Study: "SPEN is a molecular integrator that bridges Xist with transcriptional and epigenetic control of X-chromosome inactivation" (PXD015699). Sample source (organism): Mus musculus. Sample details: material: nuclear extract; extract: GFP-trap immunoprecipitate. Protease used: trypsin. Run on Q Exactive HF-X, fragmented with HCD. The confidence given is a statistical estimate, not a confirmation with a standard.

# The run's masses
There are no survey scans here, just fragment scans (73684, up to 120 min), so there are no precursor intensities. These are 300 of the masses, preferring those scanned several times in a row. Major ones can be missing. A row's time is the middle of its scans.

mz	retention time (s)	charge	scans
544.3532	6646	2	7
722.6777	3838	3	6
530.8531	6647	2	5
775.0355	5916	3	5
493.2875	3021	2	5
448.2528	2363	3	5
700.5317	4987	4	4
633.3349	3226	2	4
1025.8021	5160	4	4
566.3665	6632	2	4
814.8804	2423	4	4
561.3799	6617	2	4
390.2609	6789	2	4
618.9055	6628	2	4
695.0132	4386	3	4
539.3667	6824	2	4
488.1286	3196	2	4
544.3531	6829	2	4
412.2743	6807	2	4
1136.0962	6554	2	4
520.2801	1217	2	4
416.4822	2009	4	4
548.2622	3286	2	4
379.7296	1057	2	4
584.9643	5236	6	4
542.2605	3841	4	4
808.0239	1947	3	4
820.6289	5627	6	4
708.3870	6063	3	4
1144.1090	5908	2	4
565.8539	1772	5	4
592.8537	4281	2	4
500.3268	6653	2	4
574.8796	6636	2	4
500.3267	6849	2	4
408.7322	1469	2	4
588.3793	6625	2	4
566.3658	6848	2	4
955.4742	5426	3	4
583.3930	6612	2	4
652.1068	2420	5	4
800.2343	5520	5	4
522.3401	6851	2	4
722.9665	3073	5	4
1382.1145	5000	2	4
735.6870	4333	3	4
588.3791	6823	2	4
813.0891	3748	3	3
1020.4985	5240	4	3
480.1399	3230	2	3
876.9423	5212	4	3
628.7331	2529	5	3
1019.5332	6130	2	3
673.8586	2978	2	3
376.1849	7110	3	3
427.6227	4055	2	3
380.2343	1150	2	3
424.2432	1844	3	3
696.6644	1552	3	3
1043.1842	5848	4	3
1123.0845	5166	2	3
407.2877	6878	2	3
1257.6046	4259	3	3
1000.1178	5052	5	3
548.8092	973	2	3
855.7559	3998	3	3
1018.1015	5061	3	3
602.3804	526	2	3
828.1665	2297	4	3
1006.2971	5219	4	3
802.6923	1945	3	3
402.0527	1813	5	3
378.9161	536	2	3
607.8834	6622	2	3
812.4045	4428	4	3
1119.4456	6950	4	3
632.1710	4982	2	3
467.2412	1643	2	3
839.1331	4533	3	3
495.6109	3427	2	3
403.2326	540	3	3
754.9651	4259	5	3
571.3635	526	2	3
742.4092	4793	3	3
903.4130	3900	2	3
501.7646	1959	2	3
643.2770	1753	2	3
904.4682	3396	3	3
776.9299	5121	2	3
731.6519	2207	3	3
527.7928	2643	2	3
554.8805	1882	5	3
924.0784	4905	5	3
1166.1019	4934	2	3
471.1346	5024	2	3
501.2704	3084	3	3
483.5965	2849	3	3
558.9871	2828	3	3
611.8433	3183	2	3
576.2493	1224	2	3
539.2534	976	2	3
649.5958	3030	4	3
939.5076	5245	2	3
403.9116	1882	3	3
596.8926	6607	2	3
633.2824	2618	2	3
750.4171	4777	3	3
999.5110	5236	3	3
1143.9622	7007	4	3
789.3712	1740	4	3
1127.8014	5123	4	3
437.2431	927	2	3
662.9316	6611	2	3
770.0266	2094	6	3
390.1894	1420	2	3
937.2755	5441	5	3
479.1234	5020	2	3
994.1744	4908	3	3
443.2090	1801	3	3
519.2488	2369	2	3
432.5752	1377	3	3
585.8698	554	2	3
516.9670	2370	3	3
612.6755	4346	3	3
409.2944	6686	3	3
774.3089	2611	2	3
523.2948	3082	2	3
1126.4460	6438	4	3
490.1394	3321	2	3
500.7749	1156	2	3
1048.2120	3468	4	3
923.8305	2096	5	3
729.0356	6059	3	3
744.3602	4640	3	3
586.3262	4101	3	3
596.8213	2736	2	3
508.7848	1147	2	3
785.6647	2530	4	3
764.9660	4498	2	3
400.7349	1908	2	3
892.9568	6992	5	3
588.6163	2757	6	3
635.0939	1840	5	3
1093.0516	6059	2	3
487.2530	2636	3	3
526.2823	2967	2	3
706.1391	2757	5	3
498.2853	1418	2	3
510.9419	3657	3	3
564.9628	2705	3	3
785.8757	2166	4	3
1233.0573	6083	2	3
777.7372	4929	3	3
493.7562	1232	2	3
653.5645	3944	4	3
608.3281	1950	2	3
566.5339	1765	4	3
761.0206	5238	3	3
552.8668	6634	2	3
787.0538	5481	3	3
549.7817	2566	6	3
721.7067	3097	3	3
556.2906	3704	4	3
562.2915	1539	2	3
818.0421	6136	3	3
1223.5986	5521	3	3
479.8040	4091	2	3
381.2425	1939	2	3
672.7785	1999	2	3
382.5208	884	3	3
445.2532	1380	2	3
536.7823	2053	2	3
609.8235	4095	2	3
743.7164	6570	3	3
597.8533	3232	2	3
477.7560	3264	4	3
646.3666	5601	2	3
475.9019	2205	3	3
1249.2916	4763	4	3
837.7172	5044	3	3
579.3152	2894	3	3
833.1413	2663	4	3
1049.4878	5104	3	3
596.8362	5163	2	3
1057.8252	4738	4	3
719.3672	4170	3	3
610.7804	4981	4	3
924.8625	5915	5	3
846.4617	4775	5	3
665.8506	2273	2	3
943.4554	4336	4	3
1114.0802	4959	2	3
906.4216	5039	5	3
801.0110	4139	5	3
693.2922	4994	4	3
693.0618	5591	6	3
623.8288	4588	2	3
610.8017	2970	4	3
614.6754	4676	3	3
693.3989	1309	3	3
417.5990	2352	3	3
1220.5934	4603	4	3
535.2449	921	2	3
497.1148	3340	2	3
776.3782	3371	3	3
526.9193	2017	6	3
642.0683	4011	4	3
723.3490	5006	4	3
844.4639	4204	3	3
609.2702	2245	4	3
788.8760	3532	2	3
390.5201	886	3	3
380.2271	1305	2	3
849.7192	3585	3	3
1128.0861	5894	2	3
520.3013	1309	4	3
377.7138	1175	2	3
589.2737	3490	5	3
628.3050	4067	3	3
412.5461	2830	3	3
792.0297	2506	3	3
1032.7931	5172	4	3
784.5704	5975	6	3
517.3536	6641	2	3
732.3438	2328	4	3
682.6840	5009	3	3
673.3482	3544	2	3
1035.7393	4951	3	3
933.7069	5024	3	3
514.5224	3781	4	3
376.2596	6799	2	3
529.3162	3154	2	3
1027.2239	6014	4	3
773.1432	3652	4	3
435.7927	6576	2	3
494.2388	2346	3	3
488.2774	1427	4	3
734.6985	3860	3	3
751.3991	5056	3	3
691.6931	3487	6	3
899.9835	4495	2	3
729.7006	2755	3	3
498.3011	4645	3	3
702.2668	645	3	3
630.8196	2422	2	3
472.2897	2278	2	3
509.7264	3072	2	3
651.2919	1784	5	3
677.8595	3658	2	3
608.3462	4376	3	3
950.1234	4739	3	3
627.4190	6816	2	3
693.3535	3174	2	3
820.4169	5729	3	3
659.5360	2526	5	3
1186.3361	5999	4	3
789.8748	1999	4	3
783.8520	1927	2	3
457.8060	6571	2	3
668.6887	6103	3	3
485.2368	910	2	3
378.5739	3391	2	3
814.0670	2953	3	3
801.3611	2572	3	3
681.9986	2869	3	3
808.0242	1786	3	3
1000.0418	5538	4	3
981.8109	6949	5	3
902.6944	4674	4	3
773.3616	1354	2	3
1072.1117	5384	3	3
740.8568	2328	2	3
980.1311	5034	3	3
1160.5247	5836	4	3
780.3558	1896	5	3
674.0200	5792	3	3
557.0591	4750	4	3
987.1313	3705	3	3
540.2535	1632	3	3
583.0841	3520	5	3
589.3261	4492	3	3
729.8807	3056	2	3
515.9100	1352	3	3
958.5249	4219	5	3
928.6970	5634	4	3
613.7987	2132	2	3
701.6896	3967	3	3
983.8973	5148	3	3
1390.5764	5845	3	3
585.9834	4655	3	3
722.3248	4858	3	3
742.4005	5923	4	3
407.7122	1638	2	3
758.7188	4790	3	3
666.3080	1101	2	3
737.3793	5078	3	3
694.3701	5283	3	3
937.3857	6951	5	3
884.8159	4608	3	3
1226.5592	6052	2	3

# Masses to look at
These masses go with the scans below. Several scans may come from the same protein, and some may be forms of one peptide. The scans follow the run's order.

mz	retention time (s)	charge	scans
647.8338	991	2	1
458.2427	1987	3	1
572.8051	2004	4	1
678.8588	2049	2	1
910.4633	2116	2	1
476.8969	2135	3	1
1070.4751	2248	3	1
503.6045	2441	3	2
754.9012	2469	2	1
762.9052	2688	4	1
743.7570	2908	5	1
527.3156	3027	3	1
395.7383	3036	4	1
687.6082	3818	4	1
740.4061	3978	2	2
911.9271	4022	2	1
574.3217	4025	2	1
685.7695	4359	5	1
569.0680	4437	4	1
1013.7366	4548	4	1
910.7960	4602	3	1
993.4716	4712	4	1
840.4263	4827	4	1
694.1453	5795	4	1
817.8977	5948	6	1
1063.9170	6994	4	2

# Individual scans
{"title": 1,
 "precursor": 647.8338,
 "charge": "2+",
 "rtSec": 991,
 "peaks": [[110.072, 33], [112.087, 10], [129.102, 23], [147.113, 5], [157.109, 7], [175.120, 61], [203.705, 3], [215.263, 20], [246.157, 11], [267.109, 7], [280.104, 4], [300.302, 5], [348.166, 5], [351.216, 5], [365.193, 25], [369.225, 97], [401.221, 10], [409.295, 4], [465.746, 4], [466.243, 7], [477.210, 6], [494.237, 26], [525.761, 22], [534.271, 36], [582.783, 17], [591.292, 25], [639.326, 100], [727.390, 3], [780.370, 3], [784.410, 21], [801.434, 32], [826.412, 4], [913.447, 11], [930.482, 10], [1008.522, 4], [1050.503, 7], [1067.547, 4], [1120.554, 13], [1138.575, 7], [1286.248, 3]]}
Annotated peaks: immonium H 110.072, immonium R-NH3 112.087, y1-H2O+ 157.109, y1+ 175.120, y2+ 246.157, int HE 267.109, b3-NH3+ 348.166, b3+ 365.193, y7++ 401.221, y8++ 465.746, a4+ 466.243, b4-NH3+ 477.210, b4+ 494.237, y9-NH3++ 525.761, y9++ 534.271, y10-NH3++ 582.783, y10++ 591.292, precursor-NH3++ 639.326, y6-NH3+ 727.390, y7-NH3+ 784.410, y7+ 801.434, y8-NH3+ 913.447, y8+ 930.482, y9-NH3+ 1050.503, y9+ 1067.547, b10+ 1120.554
Best candidate: INHEGEVNRAR
ID confidence: 99%
Source protein: Histone-binding protein RBBP7 (Rbbp7, Q60973) (or a close relative)

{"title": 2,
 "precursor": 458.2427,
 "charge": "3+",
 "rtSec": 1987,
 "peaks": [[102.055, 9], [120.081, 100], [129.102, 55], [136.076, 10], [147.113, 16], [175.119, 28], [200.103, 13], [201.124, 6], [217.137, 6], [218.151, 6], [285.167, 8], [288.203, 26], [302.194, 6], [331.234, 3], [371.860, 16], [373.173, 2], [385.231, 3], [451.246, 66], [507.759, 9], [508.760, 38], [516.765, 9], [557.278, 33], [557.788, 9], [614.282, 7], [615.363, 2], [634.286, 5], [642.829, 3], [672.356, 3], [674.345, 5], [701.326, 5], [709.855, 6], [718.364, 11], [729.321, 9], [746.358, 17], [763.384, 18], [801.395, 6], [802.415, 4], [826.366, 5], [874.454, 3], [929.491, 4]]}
Annotated peaks: immonium E 102.055, y1-H2O+ 129.102, y1+ 147.113, b2+ 200.103, y2-NH3+ 201.124, y2+ 218.151, y3+ 331.234, y11-NH3++ 642.829, y6+ 672.356, y7+ 801.395, y8+ 929.491
Best candidate: AQLMKEDPELAK
ID confidence: 90%
Source protein: E3 ubiquitin-protein ligase TRIP12 (Trip12, G5E870)

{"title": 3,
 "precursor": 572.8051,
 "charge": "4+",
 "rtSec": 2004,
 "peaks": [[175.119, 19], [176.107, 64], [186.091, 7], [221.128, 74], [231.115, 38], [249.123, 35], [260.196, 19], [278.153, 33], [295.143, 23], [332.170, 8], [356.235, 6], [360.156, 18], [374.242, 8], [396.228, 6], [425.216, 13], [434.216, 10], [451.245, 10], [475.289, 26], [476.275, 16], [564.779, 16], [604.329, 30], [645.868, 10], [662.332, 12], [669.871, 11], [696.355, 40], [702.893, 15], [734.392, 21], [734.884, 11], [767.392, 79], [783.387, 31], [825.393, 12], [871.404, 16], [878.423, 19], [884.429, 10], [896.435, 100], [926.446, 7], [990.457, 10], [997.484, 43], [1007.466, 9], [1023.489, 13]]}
Annotated peaks: y2+ 260.196, b7-NH3++ 396.228, y4+ 476.275, b12++ 645.868, y6+ 696.355, b13++ 702.893, y7+ 783.387, y8+ 884.429
Best candidate: AIQRKPNPLANSNTSGYSELK
ID confidence: 90%
Source protein: E3 ubiquitin-protein ligase TRIP12 (Trip12, G5E870)

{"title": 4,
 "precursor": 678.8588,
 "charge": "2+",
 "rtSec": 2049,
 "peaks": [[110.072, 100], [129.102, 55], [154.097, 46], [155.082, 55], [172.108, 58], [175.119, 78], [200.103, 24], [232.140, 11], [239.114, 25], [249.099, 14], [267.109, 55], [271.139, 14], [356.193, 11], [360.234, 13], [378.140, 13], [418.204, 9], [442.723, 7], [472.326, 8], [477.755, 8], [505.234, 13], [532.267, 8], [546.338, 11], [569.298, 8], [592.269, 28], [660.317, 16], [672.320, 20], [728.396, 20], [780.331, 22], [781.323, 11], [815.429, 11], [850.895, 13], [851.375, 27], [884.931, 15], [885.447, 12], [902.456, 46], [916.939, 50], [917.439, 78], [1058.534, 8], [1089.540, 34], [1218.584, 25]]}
Annotated peaks: y1-H2O+ 129.102, b4+ 356.193, y9-H2O++ 442.723, y5+ 532.267, y7+ 728.396, y8+ 815.429, y9-NH3+ 885.447, y9+ 902.456, y11+ 1058.534
Best candidate: ALNGVSSPVSSNPK
ID confidence: 90%
Source protein: Protein phosphatase 1 regulatory subunit 12C (Ppp1r12c, Q3UMT1)

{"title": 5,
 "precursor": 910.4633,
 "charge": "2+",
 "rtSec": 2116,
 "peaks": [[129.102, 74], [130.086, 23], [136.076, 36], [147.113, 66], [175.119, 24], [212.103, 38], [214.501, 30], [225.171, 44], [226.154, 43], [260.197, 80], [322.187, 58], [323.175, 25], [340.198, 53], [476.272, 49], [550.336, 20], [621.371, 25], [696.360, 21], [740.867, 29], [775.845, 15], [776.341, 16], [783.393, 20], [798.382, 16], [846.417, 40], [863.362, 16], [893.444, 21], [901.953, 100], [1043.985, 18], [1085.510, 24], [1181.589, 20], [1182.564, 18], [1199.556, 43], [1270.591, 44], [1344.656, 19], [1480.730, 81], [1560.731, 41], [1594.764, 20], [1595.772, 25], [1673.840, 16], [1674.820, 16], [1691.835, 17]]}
Compared with scan 3, the neutral mass is about 468.28 Da lighter. Shared peaks include scan 3's y2+, y4+, y6+ and y7+.
Annotated peaks: y1-H2O+ 129.102, y1-NH3+ 130.086, immonium Y 136.076, y1+ 147.113, int PN 212.103, b2+ 226.154, y2+ 260.197, b3-H2O+ 322.187, b3-NH3+ 323.175, b3+ 340.198, y4+ 476.272, b5+ 550.336, b6+ 621.371, y6+ 696.360, y14++ 740.867, y7+ 783.393, y16++ 846.417, precursor-NH3++ 901.953, y10+ 1085.510, b12+ 1181.589, y11+ 1199.556, y12+ 1270.591, b13+ 1344.656, y14+ 1480.730, b15+ 1560.731, y15+ 1594.764, y15+ isotope 1595.772, y16+ 1691.835
Best candidate: KPNPLANSNTSGYSELK
ID confidence: 99%
Source protein: E3 ubiquitin-protein ligase TRIP12 (Trip12, G5E870)

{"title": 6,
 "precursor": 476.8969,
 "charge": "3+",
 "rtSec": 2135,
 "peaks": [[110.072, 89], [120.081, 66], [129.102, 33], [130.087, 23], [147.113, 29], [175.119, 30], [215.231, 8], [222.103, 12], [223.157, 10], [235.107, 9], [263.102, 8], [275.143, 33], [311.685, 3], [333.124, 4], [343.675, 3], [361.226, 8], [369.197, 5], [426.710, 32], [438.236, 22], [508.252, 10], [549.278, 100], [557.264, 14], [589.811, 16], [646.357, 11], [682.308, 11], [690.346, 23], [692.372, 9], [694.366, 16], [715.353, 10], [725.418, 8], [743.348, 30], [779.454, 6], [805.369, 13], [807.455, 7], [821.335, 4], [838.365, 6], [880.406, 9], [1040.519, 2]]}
Annotated peaks: immonium H 110.072, y1+ 175.119, y4++ 275.143, y5++ 343.675, y4+ 549.278, b5+ 557.264, a6+ 715.353, b6+ 743.348, b7+ 880.406
Best candidate: DDRGLWHPYNR
ID confidence: 90%
Source protein: E3 ubiquitin-protein ligase TRIP12 (Trip12, G5E870)

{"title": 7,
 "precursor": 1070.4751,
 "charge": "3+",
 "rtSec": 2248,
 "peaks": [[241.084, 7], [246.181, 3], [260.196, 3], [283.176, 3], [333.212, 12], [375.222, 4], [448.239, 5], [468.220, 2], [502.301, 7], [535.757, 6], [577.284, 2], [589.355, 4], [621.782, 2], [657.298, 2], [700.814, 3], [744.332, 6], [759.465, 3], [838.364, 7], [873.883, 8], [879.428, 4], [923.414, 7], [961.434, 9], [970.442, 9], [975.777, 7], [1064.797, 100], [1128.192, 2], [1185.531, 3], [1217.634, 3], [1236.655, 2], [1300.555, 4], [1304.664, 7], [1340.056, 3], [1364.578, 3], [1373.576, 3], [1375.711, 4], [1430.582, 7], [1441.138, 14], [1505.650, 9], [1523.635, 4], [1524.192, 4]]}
Annotated peaks: none
Best candidate: unidentified

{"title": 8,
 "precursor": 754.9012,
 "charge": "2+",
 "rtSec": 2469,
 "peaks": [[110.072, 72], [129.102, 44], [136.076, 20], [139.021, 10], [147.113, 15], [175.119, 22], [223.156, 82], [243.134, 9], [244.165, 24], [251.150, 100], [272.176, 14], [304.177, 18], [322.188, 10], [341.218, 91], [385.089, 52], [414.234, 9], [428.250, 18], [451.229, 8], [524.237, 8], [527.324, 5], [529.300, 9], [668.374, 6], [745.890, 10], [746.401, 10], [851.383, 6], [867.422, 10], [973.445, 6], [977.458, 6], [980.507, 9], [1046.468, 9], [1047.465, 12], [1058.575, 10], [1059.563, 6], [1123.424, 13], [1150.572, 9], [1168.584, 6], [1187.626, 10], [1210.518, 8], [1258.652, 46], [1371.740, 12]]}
Annotated peaks: immonium H 110.072, y1-H2O+ 129.102, y1+ 147.113, a2+ 223.156, y2+ 244.165, b2+ 251.150, b3-H2O+ 304.177, b3+ 322.188, y3+ 341.218, y4+ 428.250, b4+ 451.229, y5+ 529.300, precursor-H2O++ 745.890, b8+ 867.422, b9+ 980.507, y10+ 1058.575, b11-H2O+ 1150.572, b11+ 1168.584, y11+ 1187.626, y12+ 1258.652, y13+ 1371.740
Best candidate: HLAESESLLTSPPK
ID confidence: 99%
Source protein: E3 ubiquitin-protein ligase TRIP12 (Trip12, G5E870)

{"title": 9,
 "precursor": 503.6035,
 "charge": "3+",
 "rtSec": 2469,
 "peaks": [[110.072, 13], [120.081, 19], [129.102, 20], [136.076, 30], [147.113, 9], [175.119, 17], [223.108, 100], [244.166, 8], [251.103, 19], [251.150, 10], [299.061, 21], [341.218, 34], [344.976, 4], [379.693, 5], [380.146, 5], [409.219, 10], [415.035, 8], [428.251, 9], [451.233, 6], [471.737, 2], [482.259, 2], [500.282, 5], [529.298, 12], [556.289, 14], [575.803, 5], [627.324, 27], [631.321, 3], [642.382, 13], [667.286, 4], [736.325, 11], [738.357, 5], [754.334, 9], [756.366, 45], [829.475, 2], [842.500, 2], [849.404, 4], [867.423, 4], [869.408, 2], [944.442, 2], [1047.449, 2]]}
The same neutral mass as scan 8, at another charge and at about the same time. The peaks in common include that scan's b2+, b4+, b8+, y1+, y2+, y3+, y4+ and y5+.
Annotated peaks: immonium H 110.072, y1-H2O+ 129.102, y1+ 147.113, y2+ 244.166, b2+ 251.150, y3+ 341.218, y4+ 428.251, b4+ 451.233, y5+ 529.298, y6+ 642.382, b7-H2O+ 736.325, b7+ 754.334, y8+ 842.500, b8-H2O+ 849.404, b8+ 867.423
Best candidate: HLAESESLLTSPPK
ID confidence: 99%
Source protein: E3 ubiquitin-protein ligase TRIP12 (Trip12, G5E870)
Probably co-isolated: SYEAFYAR (2+, m/z 503.74): y1+ 175.119, b2+ 251.103, b3+ 380.146, y3+ 409.219, y4+ 556.289, y5+ 627.324, y6+ 756.366

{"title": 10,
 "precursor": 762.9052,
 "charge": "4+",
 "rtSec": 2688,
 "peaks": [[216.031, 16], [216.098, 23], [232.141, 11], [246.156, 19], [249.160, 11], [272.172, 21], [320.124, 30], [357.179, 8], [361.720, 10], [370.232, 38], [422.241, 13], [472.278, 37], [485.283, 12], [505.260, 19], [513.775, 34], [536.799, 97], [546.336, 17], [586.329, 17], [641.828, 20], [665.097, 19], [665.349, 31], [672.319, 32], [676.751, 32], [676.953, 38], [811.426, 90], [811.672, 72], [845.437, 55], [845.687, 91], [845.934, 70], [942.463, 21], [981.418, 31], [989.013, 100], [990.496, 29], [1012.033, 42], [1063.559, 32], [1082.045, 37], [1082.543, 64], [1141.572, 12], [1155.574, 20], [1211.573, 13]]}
Annotated peaks: y2+ 272.172, y6-NH3++ 361.720, y6++ 370.232, y8++ 472.278, b9-NH3++ 505.260, b9++ 513.775, y9++ 536.799, b18++ 989.013, y18++ 1012.033, b20++ 1082.045, b20++ isotope 1082.543, b21++ 1155.574
Best candidate: KNVRDEAGRPVQTPAEIDEGFPLTRPR
ID confidence: 60%
Source protein: LOC72520 protein (LOC72520, Q811J2), if the peptide is right

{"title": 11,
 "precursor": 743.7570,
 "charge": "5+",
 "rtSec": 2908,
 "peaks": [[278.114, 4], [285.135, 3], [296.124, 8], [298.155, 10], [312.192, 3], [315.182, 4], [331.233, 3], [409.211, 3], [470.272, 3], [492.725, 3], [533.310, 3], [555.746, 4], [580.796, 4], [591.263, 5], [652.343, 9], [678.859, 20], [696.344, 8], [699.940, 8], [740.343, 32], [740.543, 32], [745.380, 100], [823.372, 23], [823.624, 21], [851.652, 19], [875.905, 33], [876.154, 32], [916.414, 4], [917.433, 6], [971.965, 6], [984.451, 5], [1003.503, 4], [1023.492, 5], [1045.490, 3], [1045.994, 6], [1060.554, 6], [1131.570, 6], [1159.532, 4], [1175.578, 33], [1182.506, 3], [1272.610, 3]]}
Annotated peaks: none
Best candidate: unidentified

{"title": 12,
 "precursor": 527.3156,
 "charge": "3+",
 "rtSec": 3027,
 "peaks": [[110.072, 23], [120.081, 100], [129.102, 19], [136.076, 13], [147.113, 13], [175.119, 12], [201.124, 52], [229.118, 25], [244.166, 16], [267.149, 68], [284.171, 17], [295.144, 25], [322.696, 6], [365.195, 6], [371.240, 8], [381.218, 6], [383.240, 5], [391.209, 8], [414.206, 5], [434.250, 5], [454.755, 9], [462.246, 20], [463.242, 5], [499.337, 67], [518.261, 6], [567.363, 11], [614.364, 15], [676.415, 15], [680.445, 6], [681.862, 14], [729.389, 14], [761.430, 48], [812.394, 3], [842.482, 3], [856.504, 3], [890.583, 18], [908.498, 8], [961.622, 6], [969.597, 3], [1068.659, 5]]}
Annotated peaks: immonium H 110.072, y1-H2O+ 129.102, y1+ 147.113, a2+ 201.124, b2+ 229.118, y2+ 284.171, int VGHA 365.195, y3+ 383.240, int PVGH 391.209, int PVGHA 462.246, y5+ 567.363, y13++ 676.415, y6+ 680.445, y8+ 890.583, y9+ 961.622
Best candidate: VEPVGHAPLLALVHK
ID confidence: 99%
Source protein: E3 ubiquitin-protein ligase TRIP12 (Trip12, G5E870)
Probably co-isolated: FFFDPVRK (2+, m/z 528.29): b2+ 295.144, y4+ 499.337, y5+ 614.364, y6+ 761.430, y7+ 908.498

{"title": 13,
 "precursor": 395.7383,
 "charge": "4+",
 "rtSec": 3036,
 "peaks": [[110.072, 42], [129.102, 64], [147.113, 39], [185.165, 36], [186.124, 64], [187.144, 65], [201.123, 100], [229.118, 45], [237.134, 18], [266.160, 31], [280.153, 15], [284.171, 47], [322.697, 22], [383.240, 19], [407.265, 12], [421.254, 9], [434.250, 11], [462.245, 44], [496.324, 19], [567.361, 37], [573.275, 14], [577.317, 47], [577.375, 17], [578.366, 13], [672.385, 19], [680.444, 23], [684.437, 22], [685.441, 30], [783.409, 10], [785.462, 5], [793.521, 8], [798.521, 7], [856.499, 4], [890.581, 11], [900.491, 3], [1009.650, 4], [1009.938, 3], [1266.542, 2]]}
Same neutral mass as scan 12, in a different charge state and at about the same time. Shared peaks include that scan's b2+, y1+, y2+, y3+, y5+, y6+ and y8+.
Annotated peaks: immonium H 110.072, y1-H2O+ 129.102, y1+ 147.113, a2+ 201.123, b2+ 229.118, y2-H2O+ 266.160, y2+ 284.171, y3+ 383.240, int ALVH 421.254, int PVGHA 462.245, y4+ 496.324, y5+ 567.361, y6+ 680.444, y7+ 793.521, y8+ 890.581, b9+ 900.491
Best candidate: VEPVGHAPLLALVHK
ID confidence: 99%
Source protein: E3 ubiquitin-protein ligase TRIP12 (Trip12, G5E870)

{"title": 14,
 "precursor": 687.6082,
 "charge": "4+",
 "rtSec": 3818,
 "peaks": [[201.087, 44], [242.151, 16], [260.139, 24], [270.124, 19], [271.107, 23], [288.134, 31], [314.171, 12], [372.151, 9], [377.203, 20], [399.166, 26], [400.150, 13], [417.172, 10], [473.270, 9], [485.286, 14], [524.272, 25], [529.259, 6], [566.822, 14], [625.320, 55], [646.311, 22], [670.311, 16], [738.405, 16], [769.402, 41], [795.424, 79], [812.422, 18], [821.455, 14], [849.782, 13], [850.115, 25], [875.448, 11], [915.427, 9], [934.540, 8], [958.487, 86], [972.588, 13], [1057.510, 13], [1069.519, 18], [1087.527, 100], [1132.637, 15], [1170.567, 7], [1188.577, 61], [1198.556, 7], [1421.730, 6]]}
Annotated peaks: b2+ 201.087, b3+ 314.171, y20+++ 769.402, y22+++ 849.782, y22+++ isotope 850.115, y8+ 972.588, y12+ 1421.730
Best candidate: AELQPRPYGSNLGDYNSLVQRLEK
ID confidence: 60%
Source protein: Pericentrin (Pcnt, P48725), if the peptide is right
Probably co-isolated: WTEYGLTFTEK (2+, m/z 687.83): b2+ 288.134, y3+ 377.203, y4+ 524.272, y5+ 625.320, y6+ 738.405, y7+ 795.424, y8+ 958.487, y9+ 1087.527, y10+ 1188.577

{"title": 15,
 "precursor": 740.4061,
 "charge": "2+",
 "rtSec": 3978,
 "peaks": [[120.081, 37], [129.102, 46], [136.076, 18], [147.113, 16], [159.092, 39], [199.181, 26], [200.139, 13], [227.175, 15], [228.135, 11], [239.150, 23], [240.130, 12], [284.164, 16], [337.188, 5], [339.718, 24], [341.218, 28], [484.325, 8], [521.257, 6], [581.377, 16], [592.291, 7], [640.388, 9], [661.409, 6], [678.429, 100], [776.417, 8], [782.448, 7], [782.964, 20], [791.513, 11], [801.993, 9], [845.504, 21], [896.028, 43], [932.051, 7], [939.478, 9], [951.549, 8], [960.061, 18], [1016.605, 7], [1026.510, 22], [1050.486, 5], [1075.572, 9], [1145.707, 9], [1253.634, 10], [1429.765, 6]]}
Annotated peaks: y1-H2O+ 129.102, immonium Y 136.076, y1+ 147.113, a2+ 199.181, b2+ 227.175, b3+ 341.218, y5+ 521.257, y6+ 592.291, y8+ 776.417, y9+ 939.478, y10+ 1026.510, y12+ 1253.634
Best candidate: IINISYALASEASK
ID confidence: 99%
Source protein: Isoform 2 of Pleckstrin homology domain-containing family A member 7 (Plekha7, Q3UIL6-2) (or a close relative)
Probably co-isolated: TSLQTSSTRIPGSIIPPPLVR (3+, m/z 740.76): y4+ 484.325, y5+ 581.377, y6+ 678.429, y7+ 791.513, b10+ 1075.572, y11+ 1145.707, b14+ 1429.765

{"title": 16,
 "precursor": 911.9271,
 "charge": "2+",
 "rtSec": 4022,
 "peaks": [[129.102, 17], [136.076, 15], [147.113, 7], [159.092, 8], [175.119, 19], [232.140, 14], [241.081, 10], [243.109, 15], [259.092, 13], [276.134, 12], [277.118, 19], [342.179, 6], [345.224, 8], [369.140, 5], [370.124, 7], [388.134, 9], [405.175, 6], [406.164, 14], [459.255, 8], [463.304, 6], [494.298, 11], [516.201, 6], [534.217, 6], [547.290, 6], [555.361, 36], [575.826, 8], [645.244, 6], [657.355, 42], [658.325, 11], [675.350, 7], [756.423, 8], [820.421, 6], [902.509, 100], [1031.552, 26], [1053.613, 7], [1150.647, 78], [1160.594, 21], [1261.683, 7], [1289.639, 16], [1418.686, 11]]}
Annotated peaks: immonium Y 136.076, y1+ 175.119, y2+ 232.140, int EE-H2O 241.081, int EE 259.092, b3+ 276.134, int FE 277.118, y3+ 345.224, int EEE-H2O 370.124, int EEE 388.134, b4+ 405.175, int FEE 406.164, b5+ 534.217, y5+ 555.361, y8+ 902.509, y9+ 1031.552, y10+ 1160.594, y11+ 1289.639, y12+ 1418.686
Best candidate: GAFEEEEEPSYPILGR
ID confidence: 99%
Source protein: Supervillin (Svil, Q8K4L3)

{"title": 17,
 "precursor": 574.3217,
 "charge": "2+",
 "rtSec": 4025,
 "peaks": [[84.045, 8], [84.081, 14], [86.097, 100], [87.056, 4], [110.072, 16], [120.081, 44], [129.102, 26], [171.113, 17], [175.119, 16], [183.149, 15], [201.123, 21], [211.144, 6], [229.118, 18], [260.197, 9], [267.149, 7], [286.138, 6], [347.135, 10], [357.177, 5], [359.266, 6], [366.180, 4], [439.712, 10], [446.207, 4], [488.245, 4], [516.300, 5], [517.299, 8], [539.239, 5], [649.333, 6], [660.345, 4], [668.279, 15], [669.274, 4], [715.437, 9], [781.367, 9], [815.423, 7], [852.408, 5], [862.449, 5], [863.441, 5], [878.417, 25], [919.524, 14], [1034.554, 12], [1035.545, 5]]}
Annotated peaks: immonium E-H2O 84.045, immonium K-NH3 84.081, immonium L/I 86.097, immonium N 87.056, immonium F 120.081, y1-H2O+ 129.102, a2+ 201.123, b2+ 229.118, y2+ 260.197, b3+ 286.138, int NEL 357.177, y3+ 359.266, y6+ 715.437, y8+ 919.524, y9+ 1034.554
Best candidate: LDGFNELVIK
ID confidence: 99%
Source protein: Pericentrin (Pcnt, P48725)
Probably co-isolated: GLVPIECFNR (2+, m/z 574.30): b2+ 171.113, y1+ 175.119, y4+ 539.239, y5+ 668.279, y6+ 781.367, y7+ 878.417

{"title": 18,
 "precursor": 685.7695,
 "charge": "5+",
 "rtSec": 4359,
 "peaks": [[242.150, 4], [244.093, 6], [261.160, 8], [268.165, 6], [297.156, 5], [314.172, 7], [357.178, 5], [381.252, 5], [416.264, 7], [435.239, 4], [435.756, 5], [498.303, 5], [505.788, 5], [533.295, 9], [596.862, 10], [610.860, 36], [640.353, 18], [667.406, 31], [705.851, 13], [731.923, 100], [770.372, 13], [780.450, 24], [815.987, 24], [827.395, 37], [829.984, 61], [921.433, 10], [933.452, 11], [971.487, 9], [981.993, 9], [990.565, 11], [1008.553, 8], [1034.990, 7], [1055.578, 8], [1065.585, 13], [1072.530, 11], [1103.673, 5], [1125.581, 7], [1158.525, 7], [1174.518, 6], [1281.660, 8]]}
Annotated peaks: int IQ 242.150, int DQ 244.093, int LDQ 357.178, y3+ 416.264, b4+ 498.303, b8++ 505.788, y9++ 533.295, b10++ 610.860, b11++ 667.406, y12++ 705.851, b12++ 731.923, y13++ 770.372, y6+ 780.450, y14++ 827.395, b14++ 829.984, y17++ 981.993, y8-H2O+ 990.565, y8+ 1008.553, y9+ 1065.585, y11+ 1281.660
Best candidate: IRLDQDRLPIIEPVINEESEGIDHNIQIR
ID confidence: 99%
Source protein: Non-structural maintenance of chromosomes element 4 (Nsmce4a, G3XA30)

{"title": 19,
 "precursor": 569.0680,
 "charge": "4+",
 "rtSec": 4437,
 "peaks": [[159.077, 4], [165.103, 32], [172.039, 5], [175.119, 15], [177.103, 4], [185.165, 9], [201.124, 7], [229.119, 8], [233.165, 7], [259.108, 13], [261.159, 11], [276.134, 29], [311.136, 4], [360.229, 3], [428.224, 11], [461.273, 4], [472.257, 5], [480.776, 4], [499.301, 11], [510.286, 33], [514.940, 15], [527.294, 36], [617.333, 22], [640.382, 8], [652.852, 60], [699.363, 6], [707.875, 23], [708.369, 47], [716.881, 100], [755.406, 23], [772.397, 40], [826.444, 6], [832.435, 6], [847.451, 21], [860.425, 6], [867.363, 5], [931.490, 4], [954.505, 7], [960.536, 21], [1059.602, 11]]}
Annotated peaks: int FLV 360.229, b4+ 428.224, y4+ 461.273, y9-NH3++ 472.257, y9++ 480.776, a5+ 499.301, b5+ 527.294, b6+ 640.382, b7+ 755.406, b8+ 826.444, y8+ 847.451, b9+ 954.505, y9+ 960.536, y10+ 1059.602
Best candidate: AREAVLDAQFLVLASDLGKEK
ID confidence: 99%
Source protein: Non-structural maintenance of chromosomes element 4 (Nsmce4a, G3XA30)

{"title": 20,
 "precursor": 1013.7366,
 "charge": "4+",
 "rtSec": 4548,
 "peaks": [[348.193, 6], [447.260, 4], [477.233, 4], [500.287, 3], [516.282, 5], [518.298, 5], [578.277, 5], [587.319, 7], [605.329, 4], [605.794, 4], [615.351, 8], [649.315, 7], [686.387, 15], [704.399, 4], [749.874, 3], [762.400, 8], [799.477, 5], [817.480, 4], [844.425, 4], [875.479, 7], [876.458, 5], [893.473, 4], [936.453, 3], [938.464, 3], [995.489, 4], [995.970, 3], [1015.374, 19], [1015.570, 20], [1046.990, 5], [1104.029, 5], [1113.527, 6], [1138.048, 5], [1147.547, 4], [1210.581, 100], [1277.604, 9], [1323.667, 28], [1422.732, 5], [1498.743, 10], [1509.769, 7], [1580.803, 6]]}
Annotated peaks: y5+ 477.233, y6+ 578.277, y7+ 649.315, y14++ 749.874, y8+ 762.400, y9+ 875.479, b18++ 938.464, b19++ 995.489, b20++ 1046.990, b22-H2O++ 1138.048, b24++ 1277.604, y14+ 1498.743
Best candidate: SNTTSKPSHLVDAHTAEVNCLSFNPYSEFILATGSADK
ID confidence: 60%
Source protein: Histone-binding protein RBBP7 (Rbbp7, Q60973), if the peptide is right
Probably co-isolated: SFLVASVLPGPDGNVNSPTR (2+, m/z 1014.03): b3+ 348.193, b4+ 447.260, b5+ 518.298, b6+ 605.329, b7+ 704.399, b8+ 817.480, y8+ 844.425, y11+ 1113.527, y12+ 1210.581, y13+ 1323.667, y14+ 1422.732, y15+ 1509.769, y16+ 1580.803

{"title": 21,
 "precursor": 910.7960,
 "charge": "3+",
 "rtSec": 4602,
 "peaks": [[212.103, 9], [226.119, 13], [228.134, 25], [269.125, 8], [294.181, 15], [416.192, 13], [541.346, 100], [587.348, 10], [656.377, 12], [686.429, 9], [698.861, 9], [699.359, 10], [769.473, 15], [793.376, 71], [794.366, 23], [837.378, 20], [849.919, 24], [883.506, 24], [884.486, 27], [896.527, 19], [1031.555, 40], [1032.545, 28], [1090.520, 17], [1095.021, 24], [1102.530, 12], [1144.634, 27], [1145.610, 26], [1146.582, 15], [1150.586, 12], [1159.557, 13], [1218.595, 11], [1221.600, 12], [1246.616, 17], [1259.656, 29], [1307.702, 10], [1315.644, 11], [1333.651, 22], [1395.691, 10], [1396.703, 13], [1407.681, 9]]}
Annotated peaks: y5+ 541.346, y6+ 656.377, y12++ 698.861, y12++ isotope 699.359, b13++ 793.376, b14++ 849.919, y8+ 884.486, y9+ 1031.555, b18++ 1095.021, y10+ 1144.634, b10+ 1246.616, y11+ 1259.656, b11-H2O+ 1315.644, b11+ 1333.651, y12+ 1396.703
Best candidate: WMLRQETSLTSHDLFDIDPVVAR as its M+1 isotope
ID confidence: 90%
Source protein: E3 ubiquitin-protein ligase TRIP12 (Trip12, G5E870)

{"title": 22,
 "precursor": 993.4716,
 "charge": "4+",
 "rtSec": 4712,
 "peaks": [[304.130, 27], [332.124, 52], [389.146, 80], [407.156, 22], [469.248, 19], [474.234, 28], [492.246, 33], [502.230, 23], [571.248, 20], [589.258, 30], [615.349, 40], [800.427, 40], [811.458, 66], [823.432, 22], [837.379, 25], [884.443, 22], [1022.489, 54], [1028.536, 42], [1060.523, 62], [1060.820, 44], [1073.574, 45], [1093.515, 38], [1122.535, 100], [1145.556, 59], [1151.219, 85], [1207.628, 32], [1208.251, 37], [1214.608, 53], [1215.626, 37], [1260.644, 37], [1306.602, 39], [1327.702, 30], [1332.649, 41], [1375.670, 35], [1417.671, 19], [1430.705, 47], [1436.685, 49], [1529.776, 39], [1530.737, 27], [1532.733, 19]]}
Annotated peaks: int TVC 304.130, b3-H2O+ 332.124, b4-H2O+ 389.146, b4+ 407.156, b5-H2O+ 502.230, b6-H2O+ 589.258, y6+ 615.349, y8+ 800.427, y16++ 884.443, y10+ 1028.536, y32+++ 1151.219, y11+ 1214.608, y12+ 1327.702, y26++ 1375.670, y13+ 1430.705, y14+ 1529.776, y29++ 1532.733
Best candidate: EGYGLSWNSNLSGHLLSASDDHTVCLWDINAGPKEGK
ID confidence: 90%
Source protein: Histone-binding protein RBBP7 (Rbbp7, Q60973)

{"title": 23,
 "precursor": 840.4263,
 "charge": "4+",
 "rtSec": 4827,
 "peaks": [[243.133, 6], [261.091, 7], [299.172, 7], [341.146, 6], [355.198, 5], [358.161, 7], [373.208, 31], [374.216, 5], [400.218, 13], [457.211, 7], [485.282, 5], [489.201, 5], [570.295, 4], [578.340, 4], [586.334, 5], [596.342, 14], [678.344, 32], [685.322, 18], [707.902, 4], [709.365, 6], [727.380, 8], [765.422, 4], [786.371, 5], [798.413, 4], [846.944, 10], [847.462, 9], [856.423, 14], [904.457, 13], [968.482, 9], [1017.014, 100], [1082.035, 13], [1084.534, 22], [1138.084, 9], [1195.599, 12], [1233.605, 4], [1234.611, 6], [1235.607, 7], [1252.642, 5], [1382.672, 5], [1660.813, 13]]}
Annotated peaks: int EL 243.133, int ME 261.091, b3+ 299.172, int PQD 341.146, y3-H2O+ 355.198, int ELD 358.161, y3+ 373.208, b4+ 400.218, int PVME 457.211, int MELD 489.201, int PVMEL 570.295, b6+ 596.342, y17+++ 678.344, int PVMELD 685.322, y12++ 707.902, b7-H2O+ 709.365, b7+ 727.380, y14++ 846.944, b8+ 856.423, y15++ 904.457, y16++ 968.482, y17++ 1017.014, b10+ 1084.534, y19++ 1138.084, y20++ 1195.599
Best candidate: VQATPVMELDLEPQDYDLDISRELSKPEK
ID confidence: 99%
Source protein: Isoform 2 of Pleckstrin homology domain-containing family A member 7 (Plekha7, Q3UIL6-2) (or a close relative)

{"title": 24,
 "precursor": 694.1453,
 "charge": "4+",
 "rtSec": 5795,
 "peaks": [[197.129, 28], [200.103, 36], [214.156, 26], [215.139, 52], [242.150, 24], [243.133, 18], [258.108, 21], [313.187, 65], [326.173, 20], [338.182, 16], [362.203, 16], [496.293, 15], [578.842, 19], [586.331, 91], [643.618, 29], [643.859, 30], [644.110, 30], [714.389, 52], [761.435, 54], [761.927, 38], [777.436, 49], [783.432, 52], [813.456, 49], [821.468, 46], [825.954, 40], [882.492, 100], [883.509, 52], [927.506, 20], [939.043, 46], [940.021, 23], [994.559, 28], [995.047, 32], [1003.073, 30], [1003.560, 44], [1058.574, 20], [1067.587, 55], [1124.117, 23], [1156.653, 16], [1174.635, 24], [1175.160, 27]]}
Annotated peaks: b3+ 313.187, y3+ 362.203, y10++ 578.842, y13++ 761.435, y20+++ 783.432, y14++ 825.954, y15++ 882.492, y16++ 939.043, y17-NH3++ 994.559, y17++ 1003.073, y18-H2O++ 1058.574, y18++ 1067.587, y19++ 1124.117, y20++ 1174.635
Best candidate: LAQLTLEQILEHLDNLRLNLANTK
ID confidence: 90%
Source protein: Integrator complex subunit 3 (Ints3, Q7TPD0)

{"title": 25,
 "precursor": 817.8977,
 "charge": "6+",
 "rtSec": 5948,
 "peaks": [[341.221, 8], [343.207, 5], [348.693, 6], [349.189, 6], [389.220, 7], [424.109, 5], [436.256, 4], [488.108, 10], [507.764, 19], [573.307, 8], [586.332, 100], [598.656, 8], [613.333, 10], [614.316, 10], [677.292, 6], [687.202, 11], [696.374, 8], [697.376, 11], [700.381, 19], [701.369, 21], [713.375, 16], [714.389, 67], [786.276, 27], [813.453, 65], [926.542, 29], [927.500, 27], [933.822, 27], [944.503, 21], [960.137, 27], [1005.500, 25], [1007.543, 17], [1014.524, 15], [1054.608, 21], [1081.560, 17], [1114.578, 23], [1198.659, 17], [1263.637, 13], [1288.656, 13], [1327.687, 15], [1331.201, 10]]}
Annotated peaks: none
Best candidate: no reliable match

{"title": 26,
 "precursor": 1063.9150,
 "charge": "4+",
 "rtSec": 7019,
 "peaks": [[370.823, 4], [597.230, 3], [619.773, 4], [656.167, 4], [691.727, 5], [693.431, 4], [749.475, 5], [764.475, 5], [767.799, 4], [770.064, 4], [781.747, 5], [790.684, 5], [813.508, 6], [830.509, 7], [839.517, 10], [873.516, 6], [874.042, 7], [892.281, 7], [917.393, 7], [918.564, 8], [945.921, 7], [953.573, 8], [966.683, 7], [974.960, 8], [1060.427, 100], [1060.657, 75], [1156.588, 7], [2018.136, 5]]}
Annotated peaks: none
Best candidate: no peptide assigned

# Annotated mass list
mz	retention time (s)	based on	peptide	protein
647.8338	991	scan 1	INHEGEVNRAR	Rbbp7 (or a close relative)
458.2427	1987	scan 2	AQLMKEDPELAK	Trip12
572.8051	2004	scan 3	AIQRKPNPLANSNTSGYSELK	Trip12
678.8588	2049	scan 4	ALNGVSSPVSSNPK	Ppp1r12c
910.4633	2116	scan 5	KPNPLANSNTSGYSELK	Trip12
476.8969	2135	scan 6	DDRGLWHPYNR	Trip12
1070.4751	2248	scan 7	unassigned	-
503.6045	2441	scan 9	HLAESESLLTSPPK	Trip12
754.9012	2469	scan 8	HLAESESLLTSPPK	Trip12
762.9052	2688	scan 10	KNVRDEAGRPVQTPAEIDEGFPLTRPR (uncertain)	LOC72520 protein (Q811J2), if the peptide is right
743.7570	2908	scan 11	unassigned	-
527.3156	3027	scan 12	VEPVGHAPLLALVHK	Trip12
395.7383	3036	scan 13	VEPVGHAPLLALVHK	Trip12
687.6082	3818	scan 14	AELQPRPYGSNLGDYNSLVQRLEK (uncertain)	Pcnt, if the peptide is right
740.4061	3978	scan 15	IINISYALASEASK	Plekha7 (or a close relative)
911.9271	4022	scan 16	GAFEEEEEPSYPILGR	Svil
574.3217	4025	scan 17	LDGFNELVIK	Pcnt
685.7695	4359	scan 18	IRLDQDRLPIIEPVINEESEGIDHNIQIR	Nsmce4a
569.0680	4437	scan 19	AREAVLDAQFLVLASDLGKEK	Nsmce4a
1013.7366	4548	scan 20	SNTTSKPSHLVDAHTAEVNCLSFNPYSEFILATGSADK (uncertain)	Rbbp7, if the peptide is right
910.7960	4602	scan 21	WMLRQETSLTSHDLFDIDPVVAR as its M+1 isotope	Trip12
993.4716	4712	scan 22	EGYGLSWNSNLSGHLLSASDDHTVCLWDINAGPKEGK	Rbbp7
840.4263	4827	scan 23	VQATPVMELDLEPQDYDLDISRELSKPEK	Plekha7 (or a close relative)
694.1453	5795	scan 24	LAQLTLEQILEHLDNLRLNLANTK	Ints3
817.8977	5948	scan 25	unassigned	-
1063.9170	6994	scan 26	unassigned	-

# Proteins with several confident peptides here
- Scans 1 and 22: 2 peptides of Histone-binding protein RBBP7 (Rbbp7, Q60973). These scans cover residues 120-130 and 178-214 of its 425 residues. 1 of the peptides could also come from a close relative. Scan 20 may belong here too.
- Scans 2, 3, 5, 6, 8, 9, 12, 13 and 21: 7 peptides of E3 ubiquitin-protein ligase TRIP12 (Trip12, G5E870). These scans cover residues 773-783, 828-848, 854-865, 965-978, 1240-1254 and 1758-1780 of its 2025 residues.
- Scans 15 and 23: 2 peptides of Isoform 2 of Pleckstrin homology domain-containing family A member 7 (Plekha7, Q3UIL6-2). These scans cover residues 1146-1174 and 1240-1253 of its 1266 residues. Each could also come from a close relative.
- Scans 18 and 19: 2 peptides of Non-structural maintenance of chromosomes element 4 (Nsmce4a, G3XA30). These scans cover residues 124-144 and 316-344 of its 381 residues.